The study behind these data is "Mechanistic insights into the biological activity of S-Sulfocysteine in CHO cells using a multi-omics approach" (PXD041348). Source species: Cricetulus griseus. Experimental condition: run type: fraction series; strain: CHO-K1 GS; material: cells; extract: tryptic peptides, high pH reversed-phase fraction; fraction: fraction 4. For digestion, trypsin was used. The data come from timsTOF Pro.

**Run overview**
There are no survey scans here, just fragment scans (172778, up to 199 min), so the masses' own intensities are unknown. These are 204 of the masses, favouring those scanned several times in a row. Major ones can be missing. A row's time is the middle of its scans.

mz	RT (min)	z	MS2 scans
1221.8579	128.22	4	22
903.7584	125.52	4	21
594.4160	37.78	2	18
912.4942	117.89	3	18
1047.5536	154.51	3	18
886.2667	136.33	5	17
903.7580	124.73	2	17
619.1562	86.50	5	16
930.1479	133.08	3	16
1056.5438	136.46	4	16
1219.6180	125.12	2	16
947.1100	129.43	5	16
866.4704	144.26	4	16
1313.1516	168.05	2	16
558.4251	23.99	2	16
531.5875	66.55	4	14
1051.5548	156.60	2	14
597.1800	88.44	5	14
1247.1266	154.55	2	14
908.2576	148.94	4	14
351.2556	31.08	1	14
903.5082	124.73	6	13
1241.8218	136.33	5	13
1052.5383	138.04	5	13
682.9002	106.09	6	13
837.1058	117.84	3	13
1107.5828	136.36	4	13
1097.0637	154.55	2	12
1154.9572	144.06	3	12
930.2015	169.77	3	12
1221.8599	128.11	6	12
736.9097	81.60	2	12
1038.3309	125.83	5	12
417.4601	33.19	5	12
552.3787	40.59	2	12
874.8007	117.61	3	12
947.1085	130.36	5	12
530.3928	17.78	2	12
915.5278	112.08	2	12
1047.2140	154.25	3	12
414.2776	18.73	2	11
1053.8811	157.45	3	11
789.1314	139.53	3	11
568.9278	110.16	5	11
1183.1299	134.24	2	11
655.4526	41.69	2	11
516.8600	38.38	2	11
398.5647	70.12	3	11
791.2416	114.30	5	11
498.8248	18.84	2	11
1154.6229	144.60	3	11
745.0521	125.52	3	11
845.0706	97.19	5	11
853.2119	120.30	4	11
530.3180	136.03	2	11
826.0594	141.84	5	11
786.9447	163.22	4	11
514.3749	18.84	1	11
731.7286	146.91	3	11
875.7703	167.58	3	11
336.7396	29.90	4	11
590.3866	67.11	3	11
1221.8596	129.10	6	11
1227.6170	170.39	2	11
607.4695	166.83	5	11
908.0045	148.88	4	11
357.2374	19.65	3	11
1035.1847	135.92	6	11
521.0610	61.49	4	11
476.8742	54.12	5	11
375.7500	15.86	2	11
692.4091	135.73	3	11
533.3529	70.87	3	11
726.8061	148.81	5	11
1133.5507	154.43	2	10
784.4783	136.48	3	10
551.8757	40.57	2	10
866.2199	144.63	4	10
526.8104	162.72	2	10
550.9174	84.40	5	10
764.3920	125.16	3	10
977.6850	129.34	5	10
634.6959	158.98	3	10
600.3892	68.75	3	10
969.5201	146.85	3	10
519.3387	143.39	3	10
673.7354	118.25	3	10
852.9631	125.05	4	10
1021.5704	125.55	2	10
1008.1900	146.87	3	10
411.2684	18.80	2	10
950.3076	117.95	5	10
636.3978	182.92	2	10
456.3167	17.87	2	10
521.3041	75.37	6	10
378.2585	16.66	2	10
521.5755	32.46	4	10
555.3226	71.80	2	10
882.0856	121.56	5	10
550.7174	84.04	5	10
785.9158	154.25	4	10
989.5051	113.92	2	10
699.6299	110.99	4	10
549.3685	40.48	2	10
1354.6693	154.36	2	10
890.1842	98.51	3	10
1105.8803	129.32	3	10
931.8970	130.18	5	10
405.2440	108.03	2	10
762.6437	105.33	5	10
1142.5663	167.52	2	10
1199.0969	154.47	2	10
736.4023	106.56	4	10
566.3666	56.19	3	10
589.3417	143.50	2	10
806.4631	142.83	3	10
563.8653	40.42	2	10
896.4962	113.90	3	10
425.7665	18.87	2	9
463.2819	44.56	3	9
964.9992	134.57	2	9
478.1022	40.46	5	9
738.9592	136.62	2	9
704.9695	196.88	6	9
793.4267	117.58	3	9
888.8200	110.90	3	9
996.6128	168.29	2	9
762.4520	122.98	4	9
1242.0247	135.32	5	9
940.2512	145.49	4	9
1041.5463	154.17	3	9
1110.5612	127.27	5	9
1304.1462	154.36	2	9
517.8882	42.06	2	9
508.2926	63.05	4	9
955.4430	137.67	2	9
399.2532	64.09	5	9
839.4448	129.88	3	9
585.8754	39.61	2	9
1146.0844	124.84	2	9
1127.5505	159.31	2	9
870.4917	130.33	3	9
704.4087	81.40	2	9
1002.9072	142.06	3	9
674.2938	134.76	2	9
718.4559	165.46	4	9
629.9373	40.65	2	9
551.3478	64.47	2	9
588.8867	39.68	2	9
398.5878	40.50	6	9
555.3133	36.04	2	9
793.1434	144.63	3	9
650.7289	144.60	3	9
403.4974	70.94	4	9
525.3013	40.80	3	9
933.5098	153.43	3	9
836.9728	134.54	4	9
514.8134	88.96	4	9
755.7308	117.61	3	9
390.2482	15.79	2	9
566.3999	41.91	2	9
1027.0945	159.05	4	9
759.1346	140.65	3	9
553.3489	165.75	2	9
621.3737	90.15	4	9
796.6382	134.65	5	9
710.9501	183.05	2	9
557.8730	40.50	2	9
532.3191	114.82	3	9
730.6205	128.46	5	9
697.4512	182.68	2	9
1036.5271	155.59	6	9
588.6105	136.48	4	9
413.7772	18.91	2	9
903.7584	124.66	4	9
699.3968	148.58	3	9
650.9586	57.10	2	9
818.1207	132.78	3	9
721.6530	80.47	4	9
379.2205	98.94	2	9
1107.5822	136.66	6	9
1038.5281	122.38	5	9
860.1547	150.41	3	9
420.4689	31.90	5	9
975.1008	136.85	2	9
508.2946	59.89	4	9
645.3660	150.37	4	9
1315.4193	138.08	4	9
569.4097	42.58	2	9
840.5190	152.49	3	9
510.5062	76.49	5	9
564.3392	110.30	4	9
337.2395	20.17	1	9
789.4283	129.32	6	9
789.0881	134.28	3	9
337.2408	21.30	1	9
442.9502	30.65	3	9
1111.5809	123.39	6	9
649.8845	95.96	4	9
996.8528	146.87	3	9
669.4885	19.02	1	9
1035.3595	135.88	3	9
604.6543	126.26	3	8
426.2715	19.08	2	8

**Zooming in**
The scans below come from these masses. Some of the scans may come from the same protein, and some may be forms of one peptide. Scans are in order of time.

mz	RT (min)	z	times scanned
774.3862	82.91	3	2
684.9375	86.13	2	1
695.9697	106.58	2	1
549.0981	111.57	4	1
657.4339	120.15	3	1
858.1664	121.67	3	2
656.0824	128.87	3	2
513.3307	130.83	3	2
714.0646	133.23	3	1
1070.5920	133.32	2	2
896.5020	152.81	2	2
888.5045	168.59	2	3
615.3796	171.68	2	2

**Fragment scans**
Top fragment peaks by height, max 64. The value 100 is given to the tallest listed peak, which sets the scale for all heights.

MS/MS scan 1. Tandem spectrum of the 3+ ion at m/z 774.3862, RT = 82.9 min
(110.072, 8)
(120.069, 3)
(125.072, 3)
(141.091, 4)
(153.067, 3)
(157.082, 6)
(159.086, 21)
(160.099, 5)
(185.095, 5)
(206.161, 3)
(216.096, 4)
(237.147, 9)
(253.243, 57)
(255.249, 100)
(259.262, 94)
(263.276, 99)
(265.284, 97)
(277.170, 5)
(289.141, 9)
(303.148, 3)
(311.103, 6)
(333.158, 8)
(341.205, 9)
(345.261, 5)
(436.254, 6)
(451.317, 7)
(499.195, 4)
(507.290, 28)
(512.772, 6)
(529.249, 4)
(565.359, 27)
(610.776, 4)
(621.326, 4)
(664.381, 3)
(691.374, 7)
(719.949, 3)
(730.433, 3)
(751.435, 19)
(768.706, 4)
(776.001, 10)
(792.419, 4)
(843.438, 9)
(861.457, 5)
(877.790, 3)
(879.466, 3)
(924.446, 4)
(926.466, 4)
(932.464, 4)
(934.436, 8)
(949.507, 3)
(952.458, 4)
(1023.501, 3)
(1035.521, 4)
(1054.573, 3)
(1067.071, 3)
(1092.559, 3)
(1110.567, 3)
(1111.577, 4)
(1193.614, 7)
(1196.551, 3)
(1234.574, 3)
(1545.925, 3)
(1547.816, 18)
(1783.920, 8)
Best hit: [+304.2071]-MAPSTC[+57.0215]ASTGSSQWNK[+304.2071] [99%]
From: Disintegrin and metalloproteinase domain-containing protein 10 (Adam10, A0A9J7JMM9)
Annotated peaks:
* 451.32 = y1
* 565.36 = y2
* 751.44 = y3
* 1110.57 = y7
* 436.25 = b1
* 507.29 = b2
* 691.37 = b4
* 792.42 = b5
* 952.46 = b6
* 1023.50 = b7
* 949.51 = y5-NH3
* 1092.56 = y7-H2O
* 1193.61 = y8-H2O
* 934.44 = b6-H2O
* 768.71 = precursor-NH3+++
* 1111.58 = y7 M+1

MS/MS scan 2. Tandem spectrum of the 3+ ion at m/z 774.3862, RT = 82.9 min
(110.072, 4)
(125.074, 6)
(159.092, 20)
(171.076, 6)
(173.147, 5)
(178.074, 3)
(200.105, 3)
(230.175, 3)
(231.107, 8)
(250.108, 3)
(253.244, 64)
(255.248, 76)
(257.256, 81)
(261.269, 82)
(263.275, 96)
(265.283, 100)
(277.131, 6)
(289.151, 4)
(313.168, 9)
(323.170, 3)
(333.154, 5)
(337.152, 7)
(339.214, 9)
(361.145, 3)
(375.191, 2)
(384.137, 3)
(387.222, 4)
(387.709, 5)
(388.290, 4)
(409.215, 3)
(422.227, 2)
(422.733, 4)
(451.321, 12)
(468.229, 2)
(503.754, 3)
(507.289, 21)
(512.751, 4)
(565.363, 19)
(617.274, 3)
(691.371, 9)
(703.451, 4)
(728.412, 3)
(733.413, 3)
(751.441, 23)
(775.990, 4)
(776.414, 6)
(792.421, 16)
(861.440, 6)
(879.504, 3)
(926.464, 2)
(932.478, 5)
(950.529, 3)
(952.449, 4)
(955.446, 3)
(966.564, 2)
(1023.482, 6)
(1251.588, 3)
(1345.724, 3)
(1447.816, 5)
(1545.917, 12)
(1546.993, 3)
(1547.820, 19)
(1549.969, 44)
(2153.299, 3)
The same precursor as scan 1 and at about the same time. Shared peaks include scan 1's b2, b4, b5, b6, b7, y1, y2 and y3.
Best hit: [+304.2071]-MAPSTC[+57.0215]ASTGSSQWNK[+304.2071] [90%]
From: Disintegrin and metalloproteinase domain-containing protein 10 (Adam10, A0A9J7JMM9)
Annotated peaks:
* 451.32 = y1
* 565.36 = y2
* 751.44 = y3
* 879.50 = y4
* 507.29 = b2
* 691.37 = b4
* 792.42 = b5
* 952.45 = b6
* 1023.48 = b7
* 159.09 = Imm-W

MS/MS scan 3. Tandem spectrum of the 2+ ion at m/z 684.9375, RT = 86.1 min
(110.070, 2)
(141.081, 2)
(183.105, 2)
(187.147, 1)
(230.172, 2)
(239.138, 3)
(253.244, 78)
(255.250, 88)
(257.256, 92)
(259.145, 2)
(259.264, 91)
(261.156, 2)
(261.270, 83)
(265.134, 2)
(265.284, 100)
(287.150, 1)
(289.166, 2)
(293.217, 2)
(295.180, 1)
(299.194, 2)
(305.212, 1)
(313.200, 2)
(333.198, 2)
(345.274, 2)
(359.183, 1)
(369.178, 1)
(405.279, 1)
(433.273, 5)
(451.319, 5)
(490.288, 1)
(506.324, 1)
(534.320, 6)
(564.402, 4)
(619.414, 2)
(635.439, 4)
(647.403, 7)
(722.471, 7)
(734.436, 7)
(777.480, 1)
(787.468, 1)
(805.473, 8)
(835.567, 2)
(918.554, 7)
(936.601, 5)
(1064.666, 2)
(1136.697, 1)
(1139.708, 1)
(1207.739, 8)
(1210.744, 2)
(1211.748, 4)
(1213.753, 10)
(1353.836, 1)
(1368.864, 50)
Best hit: [+304.2071]-QTLSALK[+304.2071] [90%]
From: N-acylneuraminate cytidylyltransferase (A0A8C2MX34)
Annotated peaks:
* 451.32 = y1
* 564.40 = y2
* 635.44 = y3
* 722.47 = y4
* 936.60 = y6
* 433.27 = b1
* 534.32 = b2
* 647.40 = b3
* 734.44 = b4
* 805.47 = b5
* 918.55 = b6
* 787.47 = b5-H2O
* 405.28 = a1
* 506.32 = a2
* 619.41 = a3
* 777.48 = a5
* 1368.86 = precursor
* 305.21 = intact tag

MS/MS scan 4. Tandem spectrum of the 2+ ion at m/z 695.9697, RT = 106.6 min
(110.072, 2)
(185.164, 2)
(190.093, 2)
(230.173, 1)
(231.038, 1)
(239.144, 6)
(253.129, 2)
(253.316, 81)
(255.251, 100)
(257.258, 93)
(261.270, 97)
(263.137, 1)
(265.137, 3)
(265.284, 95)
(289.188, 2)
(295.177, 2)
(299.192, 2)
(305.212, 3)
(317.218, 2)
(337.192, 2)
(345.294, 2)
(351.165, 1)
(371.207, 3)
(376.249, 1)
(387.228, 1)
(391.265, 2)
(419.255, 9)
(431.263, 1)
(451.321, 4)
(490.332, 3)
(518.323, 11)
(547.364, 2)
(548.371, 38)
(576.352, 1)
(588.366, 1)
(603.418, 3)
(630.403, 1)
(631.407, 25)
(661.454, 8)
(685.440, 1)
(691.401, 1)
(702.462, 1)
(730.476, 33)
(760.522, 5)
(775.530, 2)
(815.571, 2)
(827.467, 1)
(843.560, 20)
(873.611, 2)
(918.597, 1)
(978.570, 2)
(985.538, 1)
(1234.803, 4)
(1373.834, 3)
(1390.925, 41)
Best hit: [+304.2071]-NVIVIPK[+304.2071] [98%]
From: 1,5-anhydro-D-fructose reductase (Akr1e2, G3GR83)
Annotated peaks:
* 451.32 = y1
* 548.37 = y2
* 661.45 = y3
* 760.52 = y4
* 873.61 = y5
* 419.26 = b1
* 518.32 = b2
* 631.41 = b3
* 730.48 = b4
* 843.56 = b5
* 391.27 = a1
* 490.33 = a2
* 603.42 = a3
* 1390.93 = precursor
* 305.21 = intact tag

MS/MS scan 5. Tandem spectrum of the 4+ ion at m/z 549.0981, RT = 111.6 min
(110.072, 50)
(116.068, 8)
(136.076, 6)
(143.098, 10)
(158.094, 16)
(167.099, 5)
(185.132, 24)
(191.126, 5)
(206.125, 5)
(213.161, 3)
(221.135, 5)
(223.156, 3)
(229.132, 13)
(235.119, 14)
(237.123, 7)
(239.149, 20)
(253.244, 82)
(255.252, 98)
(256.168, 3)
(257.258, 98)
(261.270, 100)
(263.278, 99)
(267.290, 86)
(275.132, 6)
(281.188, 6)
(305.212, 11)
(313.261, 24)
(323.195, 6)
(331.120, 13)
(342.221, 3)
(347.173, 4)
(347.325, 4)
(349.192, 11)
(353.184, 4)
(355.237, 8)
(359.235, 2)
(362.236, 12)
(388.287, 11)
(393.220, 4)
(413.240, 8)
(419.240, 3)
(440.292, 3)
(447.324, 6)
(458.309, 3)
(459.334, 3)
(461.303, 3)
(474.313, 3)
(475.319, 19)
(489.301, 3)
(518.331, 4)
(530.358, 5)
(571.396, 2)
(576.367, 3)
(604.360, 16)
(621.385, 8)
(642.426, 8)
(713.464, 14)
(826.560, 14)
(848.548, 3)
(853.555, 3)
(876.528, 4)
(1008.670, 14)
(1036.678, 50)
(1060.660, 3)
Best hit: [+304.2071]-GLEK[+304.2071]PPHLAALVLAR [99%]
From: N-acylneuraminate cytidylyltransferase (A0A8C2MX34)
Annotated peaks:
* 359.24 = y3
* 458.31 = y4
* 571.40 = y5
* 642.43 = y6
* 713.46 = y7
* 826.56 = y8
* 1060.66 = y10
* 362.24 = b1
* 475.32 = b2
* 604.36 = b3
* 1036.68 = b4
* 158.09 = y1-NH3
* 229.13 = y2-NH3
* 447.32 = a2
* 576.37 = a3
* 1008.67 = a4
* 419.24 = int. PHLA
* 110.07 = Imm-H
* 305.21 = intact tag

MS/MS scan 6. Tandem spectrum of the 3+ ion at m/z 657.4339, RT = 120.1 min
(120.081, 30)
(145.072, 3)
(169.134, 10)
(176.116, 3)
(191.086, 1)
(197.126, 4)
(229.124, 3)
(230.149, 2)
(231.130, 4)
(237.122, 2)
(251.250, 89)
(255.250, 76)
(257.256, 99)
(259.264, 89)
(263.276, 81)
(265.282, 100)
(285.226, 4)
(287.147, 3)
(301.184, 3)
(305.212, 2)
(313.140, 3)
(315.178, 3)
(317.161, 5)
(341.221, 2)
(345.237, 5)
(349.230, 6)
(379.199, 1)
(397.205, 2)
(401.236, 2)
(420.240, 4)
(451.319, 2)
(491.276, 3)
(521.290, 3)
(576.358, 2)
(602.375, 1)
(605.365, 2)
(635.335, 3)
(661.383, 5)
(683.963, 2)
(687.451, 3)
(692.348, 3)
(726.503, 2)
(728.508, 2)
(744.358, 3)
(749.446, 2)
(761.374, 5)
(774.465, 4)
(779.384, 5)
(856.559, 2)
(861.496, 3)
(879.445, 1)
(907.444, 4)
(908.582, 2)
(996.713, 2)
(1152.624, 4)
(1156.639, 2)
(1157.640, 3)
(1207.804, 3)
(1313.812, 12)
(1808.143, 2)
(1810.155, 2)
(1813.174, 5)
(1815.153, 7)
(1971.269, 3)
Best hit: [+304.2071]-DAIGISLLK[+304.2071]K[+304.2071] [90%]
From: N-acylneuraminate cytidylyltransferase (A0A8C2MX34)
Annotated peaks:
* 451.32 = y1
* 683.96 = y7++
* 420.24 = b1
* 491.28 = b2
* 661.38 = b4
* 774.47 = b5
* 861.50 = b6
* 305.21 = intact tag

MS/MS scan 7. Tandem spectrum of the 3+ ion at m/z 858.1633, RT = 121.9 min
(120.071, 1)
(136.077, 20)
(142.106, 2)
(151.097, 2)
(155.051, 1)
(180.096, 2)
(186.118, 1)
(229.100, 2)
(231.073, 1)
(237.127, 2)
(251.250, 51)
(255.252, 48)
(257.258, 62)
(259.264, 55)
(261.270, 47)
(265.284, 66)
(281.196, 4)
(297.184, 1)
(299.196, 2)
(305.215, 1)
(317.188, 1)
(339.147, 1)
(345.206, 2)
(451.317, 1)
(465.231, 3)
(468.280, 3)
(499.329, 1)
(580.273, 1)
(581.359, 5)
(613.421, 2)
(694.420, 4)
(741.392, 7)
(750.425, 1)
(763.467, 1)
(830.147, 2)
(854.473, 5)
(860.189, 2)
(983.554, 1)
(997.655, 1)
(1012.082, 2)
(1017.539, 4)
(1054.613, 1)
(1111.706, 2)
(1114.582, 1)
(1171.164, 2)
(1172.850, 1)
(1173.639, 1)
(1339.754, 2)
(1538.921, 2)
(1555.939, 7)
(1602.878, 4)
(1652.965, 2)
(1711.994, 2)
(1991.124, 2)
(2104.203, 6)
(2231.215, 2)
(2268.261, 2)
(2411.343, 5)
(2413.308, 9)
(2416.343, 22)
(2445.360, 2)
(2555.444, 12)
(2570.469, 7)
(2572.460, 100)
Best hit: [+304.2071]-YIC[+57.0215]IYPAYLNNK[+304.2071]K[+304.2071] [90%]
From: Signal recognition particle 19 kDa protein (Srp19, A0A3L7I977)
Annotated peaks:
* 451.32 = y1
* 997.66 = y3
* 499.33 = y3++
* 1111.71 = y4
* 694.42 = y6++
* 1555.94 = y8
* 468.28 = b1
* 581.36 = b2
* 741.39 = b3
* 854.47 = b4
* 1017.54 = b5
* 1114.58 = b6
* 1538.92 = y8-NH3
* 2572.46 = precursor
* 136.08 = Imm-Y
* 305.22 = intact tag

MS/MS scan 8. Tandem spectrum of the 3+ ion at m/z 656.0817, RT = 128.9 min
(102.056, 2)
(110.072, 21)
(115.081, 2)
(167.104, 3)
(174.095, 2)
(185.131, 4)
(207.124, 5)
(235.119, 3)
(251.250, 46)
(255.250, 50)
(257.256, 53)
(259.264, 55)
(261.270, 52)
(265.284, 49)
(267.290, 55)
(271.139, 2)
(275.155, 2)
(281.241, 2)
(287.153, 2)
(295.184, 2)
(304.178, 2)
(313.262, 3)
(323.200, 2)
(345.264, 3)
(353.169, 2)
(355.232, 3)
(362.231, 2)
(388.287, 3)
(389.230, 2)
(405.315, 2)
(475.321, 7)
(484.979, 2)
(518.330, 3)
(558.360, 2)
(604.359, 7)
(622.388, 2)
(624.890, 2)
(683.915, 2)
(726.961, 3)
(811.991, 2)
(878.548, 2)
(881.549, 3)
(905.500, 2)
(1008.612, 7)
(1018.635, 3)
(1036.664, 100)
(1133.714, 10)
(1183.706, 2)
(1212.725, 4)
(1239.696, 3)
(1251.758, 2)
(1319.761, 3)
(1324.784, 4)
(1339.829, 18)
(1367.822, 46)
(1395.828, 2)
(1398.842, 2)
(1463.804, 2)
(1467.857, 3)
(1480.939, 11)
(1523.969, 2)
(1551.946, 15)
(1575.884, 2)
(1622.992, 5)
Relative to scan 5, this peptide measures about 227.14 Da lighter. Shared peaks include scan 5's b1, b2, b3 and b4.
Best hit: [+304.2071]-GLEK[+304.2071]PPHLAALVL [98%]
From: N-acylneuraminate cytidylyltransferase (A0A8C2MX34)
Annotated peaks:
* 362.23 = b1
* 475.32 = b2
* 604.36 = b3
* 1036.66 = b4
* 1133.71 = b5
* 1367.82 = b7
* 1480.94 = b8
* 1551.95 = b9
* 1622.99 = b10
* 811.99 = b10++
* 1018.64 = b4-H2O
* 558.36 = b5-H2O++
* 1339.83 = a7
* 355.23 = int. AALV
* 102.06 = Imm-E
* 110.07 = Imm-H

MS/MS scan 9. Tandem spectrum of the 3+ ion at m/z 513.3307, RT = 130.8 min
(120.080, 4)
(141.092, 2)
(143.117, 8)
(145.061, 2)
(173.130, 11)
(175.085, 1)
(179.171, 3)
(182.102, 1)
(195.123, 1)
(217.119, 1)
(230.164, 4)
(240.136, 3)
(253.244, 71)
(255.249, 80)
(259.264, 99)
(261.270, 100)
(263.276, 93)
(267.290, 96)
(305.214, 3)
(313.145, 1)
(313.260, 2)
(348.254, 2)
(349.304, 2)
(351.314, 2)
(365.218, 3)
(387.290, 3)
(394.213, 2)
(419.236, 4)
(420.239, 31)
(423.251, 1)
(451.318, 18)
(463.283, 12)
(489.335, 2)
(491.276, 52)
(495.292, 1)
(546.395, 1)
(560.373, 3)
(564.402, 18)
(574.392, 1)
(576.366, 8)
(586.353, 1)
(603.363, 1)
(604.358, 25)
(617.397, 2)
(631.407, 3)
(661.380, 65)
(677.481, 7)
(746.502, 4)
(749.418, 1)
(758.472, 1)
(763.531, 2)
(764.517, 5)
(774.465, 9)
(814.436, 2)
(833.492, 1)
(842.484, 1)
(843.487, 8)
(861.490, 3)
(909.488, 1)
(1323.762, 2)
Relative to scan 6, this peptide measures about 432.31 Da lighter. Recurring here: scan 6's b1, b2, b4, b5, b6 and y1.
Best hit: [+304.2071]-DAIGISLLK[+304.2071] [99%]
From: N-acylneuraminate cytidylyltransferase (A0A8C2MX34)
Annotated peaks:
* 451.32 = y1
* 564.40 = y2
* 677.48 = y3
* 764.52 = y4
* 420.24 = b1
* 491.28 = b2
* 604.36 = b3
* 661.38 = b4
* 774.47 = b5
* 861.49 = b6
* 746.50 = y4-H2O
* 586.35 = b3-H2O
* 843.49 = b6-H2O
* 463.28 = a2
* 576.37 = a3
* 305.21 = intact tag

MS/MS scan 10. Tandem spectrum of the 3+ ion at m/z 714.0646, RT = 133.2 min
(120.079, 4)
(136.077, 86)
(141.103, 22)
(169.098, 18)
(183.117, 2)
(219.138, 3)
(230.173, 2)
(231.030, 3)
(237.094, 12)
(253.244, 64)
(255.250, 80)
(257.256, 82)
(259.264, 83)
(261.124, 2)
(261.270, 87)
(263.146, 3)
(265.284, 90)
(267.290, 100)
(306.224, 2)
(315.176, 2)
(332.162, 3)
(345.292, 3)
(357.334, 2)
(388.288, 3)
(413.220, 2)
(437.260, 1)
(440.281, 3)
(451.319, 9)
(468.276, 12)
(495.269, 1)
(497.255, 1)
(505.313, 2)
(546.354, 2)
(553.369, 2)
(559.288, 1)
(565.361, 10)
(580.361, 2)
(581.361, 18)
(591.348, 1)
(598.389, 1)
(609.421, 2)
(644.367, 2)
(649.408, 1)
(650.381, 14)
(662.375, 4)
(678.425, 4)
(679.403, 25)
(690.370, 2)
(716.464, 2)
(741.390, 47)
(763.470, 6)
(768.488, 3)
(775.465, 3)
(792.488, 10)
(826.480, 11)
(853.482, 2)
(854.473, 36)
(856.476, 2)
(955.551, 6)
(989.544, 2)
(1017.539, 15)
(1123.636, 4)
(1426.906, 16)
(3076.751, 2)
Relative to scan 7, the neutral mass is about 432.30 Da lighter. Recurring here: that scan's b1, b2, b3, b4, b5 and y1. Moved by the same mass: scan 7's y3 to 565.36 (y2 here), y4 to 679.40 (y3 here), y8 to 1123.64 (y7 here).
Best hit: [+304.2071]-YIC[+57.0215]IYPAYLNNK[+304.2071] [99%]
From: Signal recognition particle 19 kDa protein (Srp19, A0A3L7I977)
Annotated peaks:
* 451.32 = y1
* 565.36 = y2
* 679.40 = y3
* 792.49 = y4
* 955.55 = y5
* 1123.64 = y7
* 468.28 = b1
* 581.36 = b2
* 741.39 = b3
* 854.47 = b4
* 1017.54 = b5
* 662.38 = y3-NH3
* 775.47 = y4-NH3
* 440.28 = a1
* 553.37 = a2
* 826.48 = a4
* 989.54 = a5
* 332.16 = int. YPA
* 559.29 = int. PAYLN
* 136.08 = Imm-Y

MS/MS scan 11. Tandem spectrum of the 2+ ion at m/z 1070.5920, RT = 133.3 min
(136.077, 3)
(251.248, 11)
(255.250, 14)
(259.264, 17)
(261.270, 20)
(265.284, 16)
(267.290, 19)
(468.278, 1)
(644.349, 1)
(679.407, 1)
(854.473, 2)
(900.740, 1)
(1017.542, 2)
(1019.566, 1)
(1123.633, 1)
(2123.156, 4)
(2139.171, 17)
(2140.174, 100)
The same neutral mass as scan 10, at another charge and at about the same time. Recurring here: scan 10's b1, b4, b5, y3 and y7.
Best hit: [+304.2071]-YIC[+57.0215]IYPAYLNNK[+304.2071] [90%]
From: Signal recognition particle 19 kDa protein (Srp19, A0A3L7I977)
Annotated peaks:
* 679.41 = y3
* 1123.63 = y7
* 468.28 = b1
* 854.47 = b4
* 1017.54 = b5
* 2140.17 = precursor
* 136.08 = Imm-Y

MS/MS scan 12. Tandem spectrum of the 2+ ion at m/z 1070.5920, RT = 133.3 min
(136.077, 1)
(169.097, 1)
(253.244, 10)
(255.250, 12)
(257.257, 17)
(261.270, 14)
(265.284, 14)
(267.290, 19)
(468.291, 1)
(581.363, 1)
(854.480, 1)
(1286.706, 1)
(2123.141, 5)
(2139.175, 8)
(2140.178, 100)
Best hit: [+304.2071]-YIC[+57.0215]IYPAYLNNK[+304.2071] [60%]
From: Signal recognition particle 19 kDa protein (Srp19, A0A3L7I977), if the peptide is right
Annotated peaks:
* 1286.71 = y8
* 581.36 = b2
* 854.48 = b4
* 2140.18 = precursor
* 136.08 = Imm-Y

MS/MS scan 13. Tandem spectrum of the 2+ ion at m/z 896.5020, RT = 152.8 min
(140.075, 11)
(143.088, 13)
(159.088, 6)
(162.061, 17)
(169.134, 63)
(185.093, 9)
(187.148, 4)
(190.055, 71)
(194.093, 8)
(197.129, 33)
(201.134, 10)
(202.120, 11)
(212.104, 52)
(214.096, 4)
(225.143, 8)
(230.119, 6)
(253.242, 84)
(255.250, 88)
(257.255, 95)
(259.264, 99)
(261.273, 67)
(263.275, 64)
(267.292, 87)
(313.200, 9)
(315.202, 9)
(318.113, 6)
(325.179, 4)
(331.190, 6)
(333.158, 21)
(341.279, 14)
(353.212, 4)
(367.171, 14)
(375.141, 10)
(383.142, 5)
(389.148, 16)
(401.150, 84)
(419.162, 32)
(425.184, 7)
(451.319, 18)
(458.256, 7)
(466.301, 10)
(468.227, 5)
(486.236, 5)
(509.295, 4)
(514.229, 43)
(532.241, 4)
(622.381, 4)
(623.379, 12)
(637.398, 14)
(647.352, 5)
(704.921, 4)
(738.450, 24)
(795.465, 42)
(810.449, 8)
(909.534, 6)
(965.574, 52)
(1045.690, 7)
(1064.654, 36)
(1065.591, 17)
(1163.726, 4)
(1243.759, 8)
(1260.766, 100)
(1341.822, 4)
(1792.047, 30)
Best hit: [+42.0106]-M[+15.9949]QTIPVVGLGTWK[+304.2071] [99%]
From: 1,5-anhydro-D-fructose reductase (Akr1e2, G3GR83)
Annotated peaks:
* 451.32 = y1
* 637.40 = y2
* 738.45 = y3
* 795.47 = y4
* 965.57 = y6
* 1064.65 = y7
* 1163.73 = y8
* 1260.77 = y9
* 190.06 = b1
* 318.11 = b2
* 419.16 = b3
* 532.24 = b4
* 1243.76 = y9-NH3
* 622.38 = y9-NH3++
* 401.15 = b3-H2O
* 514.23 = b4-H2O
* 162.06 = a1
* 466.30 = int. PVVGL

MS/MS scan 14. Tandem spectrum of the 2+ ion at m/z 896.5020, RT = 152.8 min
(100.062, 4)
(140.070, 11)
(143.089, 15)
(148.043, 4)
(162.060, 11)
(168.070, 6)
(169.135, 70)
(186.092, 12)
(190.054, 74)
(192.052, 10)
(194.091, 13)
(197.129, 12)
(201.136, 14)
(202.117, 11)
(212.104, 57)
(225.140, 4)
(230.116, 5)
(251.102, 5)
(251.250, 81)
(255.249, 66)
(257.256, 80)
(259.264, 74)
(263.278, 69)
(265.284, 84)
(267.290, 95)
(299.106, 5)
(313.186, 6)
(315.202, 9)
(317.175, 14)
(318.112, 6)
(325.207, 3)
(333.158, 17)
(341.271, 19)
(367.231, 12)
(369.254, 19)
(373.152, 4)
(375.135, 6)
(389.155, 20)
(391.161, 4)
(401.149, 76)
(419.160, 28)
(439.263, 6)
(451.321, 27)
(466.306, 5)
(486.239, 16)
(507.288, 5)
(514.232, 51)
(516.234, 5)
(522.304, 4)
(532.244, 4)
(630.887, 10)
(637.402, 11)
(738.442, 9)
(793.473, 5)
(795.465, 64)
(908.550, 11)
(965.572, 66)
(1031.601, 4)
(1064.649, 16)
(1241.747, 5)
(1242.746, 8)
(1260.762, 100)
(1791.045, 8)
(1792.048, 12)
Same precursor as scan 13 and at about the same time. Shared peaks include that scan's b4, y1, y2, y3, y4, y6, y7 and y9.
Best hit: [+42.0106]-M[+15.9949]QTIPVVGLGTWK[+304.2071] [99%]
From: 1,5-anhydro-D-fructose reductase (Akr1e2, G3GR83)
Annotated peaks:
* 451.32 = y1
* 637.40 = y2
* 738.44 = y3
* 795.47 = y4
* 908.55 = y5
* 965.57 = y6
* 1064.65 = y7
* 1260.76 = y9
* 630.89 = y9++
* 190.05 = b1
* 318.11 = b2
* 419.16 = b3
* 532.24 = b4
* 1242.75 = y9-H2O
* 793.47 = y12-NH3++
* 401.15 = b3-H2O
* 514.23 = b4-H2O
* 162.06 = a1
* 391.16 = a3
* 466.31 = int. PVVGL

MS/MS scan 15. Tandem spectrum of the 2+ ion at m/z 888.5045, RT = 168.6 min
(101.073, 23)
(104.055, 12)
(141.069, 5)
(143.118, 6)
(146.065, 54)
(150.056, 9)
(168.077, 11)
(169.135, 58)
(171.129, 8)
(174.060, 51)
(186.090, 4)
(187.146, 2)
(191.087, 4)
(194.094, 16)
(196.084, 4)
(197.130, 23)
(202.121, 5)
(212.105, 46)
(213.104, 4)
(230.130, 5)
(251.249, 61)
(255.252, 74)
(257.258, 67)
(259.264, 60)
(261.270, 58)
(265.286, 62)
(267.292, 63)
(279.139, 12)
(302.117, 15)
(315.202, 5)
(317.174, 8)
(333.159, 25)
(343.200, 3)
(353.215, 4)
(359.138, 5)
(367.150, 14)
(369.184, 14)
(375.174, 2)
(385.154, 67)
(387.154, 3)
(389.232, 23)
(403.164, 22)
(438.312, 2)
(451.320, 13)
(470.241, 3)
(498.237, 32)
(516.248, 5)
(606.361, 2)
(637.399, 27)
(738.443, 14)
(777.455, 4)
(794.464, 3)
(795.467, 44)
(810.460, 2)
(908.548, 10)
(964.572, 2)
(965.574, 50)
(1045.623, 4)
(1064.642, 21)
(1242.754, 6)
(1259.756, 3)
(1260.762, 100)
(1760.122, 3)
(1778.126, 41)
Against scan 13, this peptide measures about 15.99 Da lighter. Shared peaks include that scan's y1, y2, y3, y4, y6, y7 and y9. Shifted by that mass: scan 13's b1 to 174.06, b2 to 302.12, b3 to 403.16, b4 to 516.25.
Best hit: [+42.0106]-MQTIPVVGLGTWK[+304.2071] [99%]
From: 1,5-anhydro-D-fructose reductase (Akr1e2, G3GR83)
Annotated peaks:
* 451.32 = y1
* 637.40 = y2
* 738.44 = y3
* 795.47 = y4
* 908.55 = y5
* 965.57 = y6
* 1064.64 = y7
* 1260.76 = y9
* 174.06 = b1
* 302.12 = b2
* 403.16 = b3
* 516.25 = b4
* 777.46 = y4-H2O
* 1242.75 = y9-H2O
* 385.15 = b3-H2O
* 498.24 = b4-H2O
* 146.07 = a1
* 343.20 = int. QTI
* 353.22 = int. PVVG
* 104.06 = Imm-M

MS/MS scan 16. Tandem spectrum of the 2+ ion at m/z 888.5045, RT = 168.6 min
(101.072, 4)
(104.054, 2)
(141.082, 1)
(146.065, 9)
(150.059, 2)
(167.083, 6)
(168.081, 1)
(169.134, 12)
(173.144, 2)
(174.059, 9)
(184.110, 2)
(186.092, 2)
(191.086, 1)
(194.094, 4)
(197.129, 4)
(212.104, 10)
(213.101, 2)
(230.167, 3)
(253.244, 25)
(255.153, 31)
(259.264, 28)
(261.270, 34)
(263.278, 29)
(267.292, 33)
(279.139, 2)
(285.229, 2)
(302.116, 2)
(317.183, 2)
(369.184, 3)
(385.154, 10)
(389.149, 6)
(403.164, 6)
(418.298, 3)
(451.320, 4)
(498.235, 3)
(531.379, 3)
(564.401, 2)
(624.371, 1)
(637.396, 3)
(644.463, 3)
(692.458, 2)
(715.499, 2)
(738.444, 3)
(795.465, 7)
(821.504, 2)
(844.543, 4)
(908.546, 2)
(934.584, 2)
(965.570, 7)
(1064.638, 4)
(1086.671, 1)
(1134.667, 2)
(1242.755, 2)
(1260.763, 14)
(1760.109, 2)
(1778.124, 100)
Same precursor as scan 15 and at about the same time. Recurring here: that scan's y1, y2, y3, y4, y5, y6, y7 and y9.
Best hit: [+42.0106]-MQTIPVVGLGTWK[+304.2071] [99%]
From: 1,5-anhydro-D-fructose reductase (Akr1e2, G3GR83)
Annotated peaks:
* 451.32 = y1
* 637.40 = y2
* 738.44 = y3
* 795.47 = y4
* 908.55 = y5
* 965.57 = y6
* 1064.64 = y7
* 1260.76 = y9
* 174.06 = b1
* 302.12 = b2
* 403.16 = b3
* 1242.76 = y9-H2O
* 385.15 = b3-H2O
* 498.24 = b4-H2O
* 146.07 = a1
* 101.07 = Imm-Q
* 104.05 = Imm-M

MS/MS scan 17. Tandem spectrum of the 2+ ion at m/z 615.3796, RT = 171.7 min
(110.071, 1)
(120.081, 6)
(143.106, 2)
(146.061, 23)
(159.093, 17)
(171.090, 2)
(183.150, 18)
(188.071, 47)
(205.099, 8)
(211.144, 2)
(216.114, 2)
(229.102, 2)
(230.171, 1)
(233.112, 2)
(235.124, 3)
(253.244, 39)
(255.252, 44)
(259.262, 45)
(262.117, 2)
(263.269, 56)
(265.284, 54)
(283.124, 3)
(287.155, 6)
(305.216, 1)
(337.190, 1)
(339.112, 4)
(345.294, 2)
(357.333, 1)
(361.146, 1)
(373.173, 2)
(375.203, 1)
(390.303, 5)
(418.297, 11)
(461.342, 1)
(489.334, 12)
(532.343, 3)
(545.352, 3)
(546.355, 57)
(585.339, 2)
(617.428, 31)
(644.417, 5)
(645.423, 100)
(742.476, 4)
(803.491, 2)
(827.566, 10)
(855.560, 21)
Best hit: [+304.2071]-LAGVPLIGW [99%]
From: N-acylneuraminate cytidylyltransferase (A0A8C2MX34)
Annotated peaks:
* 205.10 = y1
* 262.12 = y2
* 375.20 = y3
* 585.34 = y5
* 418.30 = b1
* 489.33 = b2
* 546.36 = b3
* 645.42 = b4
* 742.48 = b5
* 855.56 = b6
* 390.30 = a1
* 461.34 = a2
* 617.43 = a4
* 827.57 = a6
* 159.09 = Imm-W
* 305.22 = intact tag

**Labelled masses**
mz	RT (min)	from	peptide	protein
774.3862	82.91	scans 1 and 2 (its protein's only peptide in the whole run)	[+304.2071]-MAPSTC[+57.0215]ASTGSSQWNK[+304.2071]	Adam10 (rests on one peptide)
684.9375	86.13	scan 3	[+304.2071]-QTLSALK[+304.2071]	N-acylneuraminate cytidylyltransferase (A0A8C2MX34)
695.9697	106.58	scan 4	[+304.2071]-NVIVIPK[+304.2071]	Akr1e2
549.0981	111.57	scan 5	[+304.2071]-GLEK[+304.2071]PPHLAALVLAR	N-acylneuraminate cytidylyltransferase (A0A8C2MX34)
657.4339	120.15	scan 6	[+304.2071]-DAIGISLLK[+304.2071]K[+304.2071]	N-acylneuraminate cytidylyltransferase (A0A8C2MX34)
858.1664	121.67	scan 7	[+304.2071]-YIC[+57.0215]IYPAYLNNK[+304.2071]K[+304.2071]	Srp19
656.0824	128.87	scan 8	[+304.2071]-GLEK[+304.2071]PPHLAALVL	N-acylneuraminate cytidylyltransferase (A0A8C2MX34)
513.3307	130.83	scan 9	[+304.2071]-DAIGISLLK[+304.2071]	N-acylneuraminate cytidylyltransferase (A0A8C2MX34)
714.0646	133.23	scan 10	[+304.2071]-YIC[+57.0215]IYPAYLNNK[+304.2071]	Srp19
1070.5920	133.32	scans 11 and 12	[+304.2071]-YIC[+57.0215]IYPAYLNNK[+304.2071]	Srp19
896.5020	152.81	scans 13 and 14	[+42.0106]-M[+15.9949]QTIPVVGLGTWK[+304.2071]	Akr1e2
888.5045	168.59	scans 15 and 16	[+42.0106]-MQTIPVVGLGTWK[+304.2071]	Akr1e2
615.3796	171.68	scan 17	[+304.2071]-LAGVPLIGW	N-acylneuraminate cytidylyltransferase (A0A8C2MX34)

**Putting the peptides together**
- Scans 3, 5, 6, 8, 9 and 17: 6 peptides of N-acylneuraminate cytidylyltransferase (A0A8C2MX34). These scans cover residues 36-50, 64-72, 305-314 and 330-336 of its 437 residues.
- Scans 4, 13, 14, 15 and 16: 2 peptides of 1,5-anhydro-D-fructose reductase (Akr1e2, G3GR83). These scans cover residues 1-13 and 242-248 of its 301 residues.
- Scans 7, 10 and 11: 2 peptides of Signal recognition particle 19 kDa protein (Srp19, A0A3L7I977). These scans cover residues 15-27 of its 144 residues. Scan 12 may belong here too.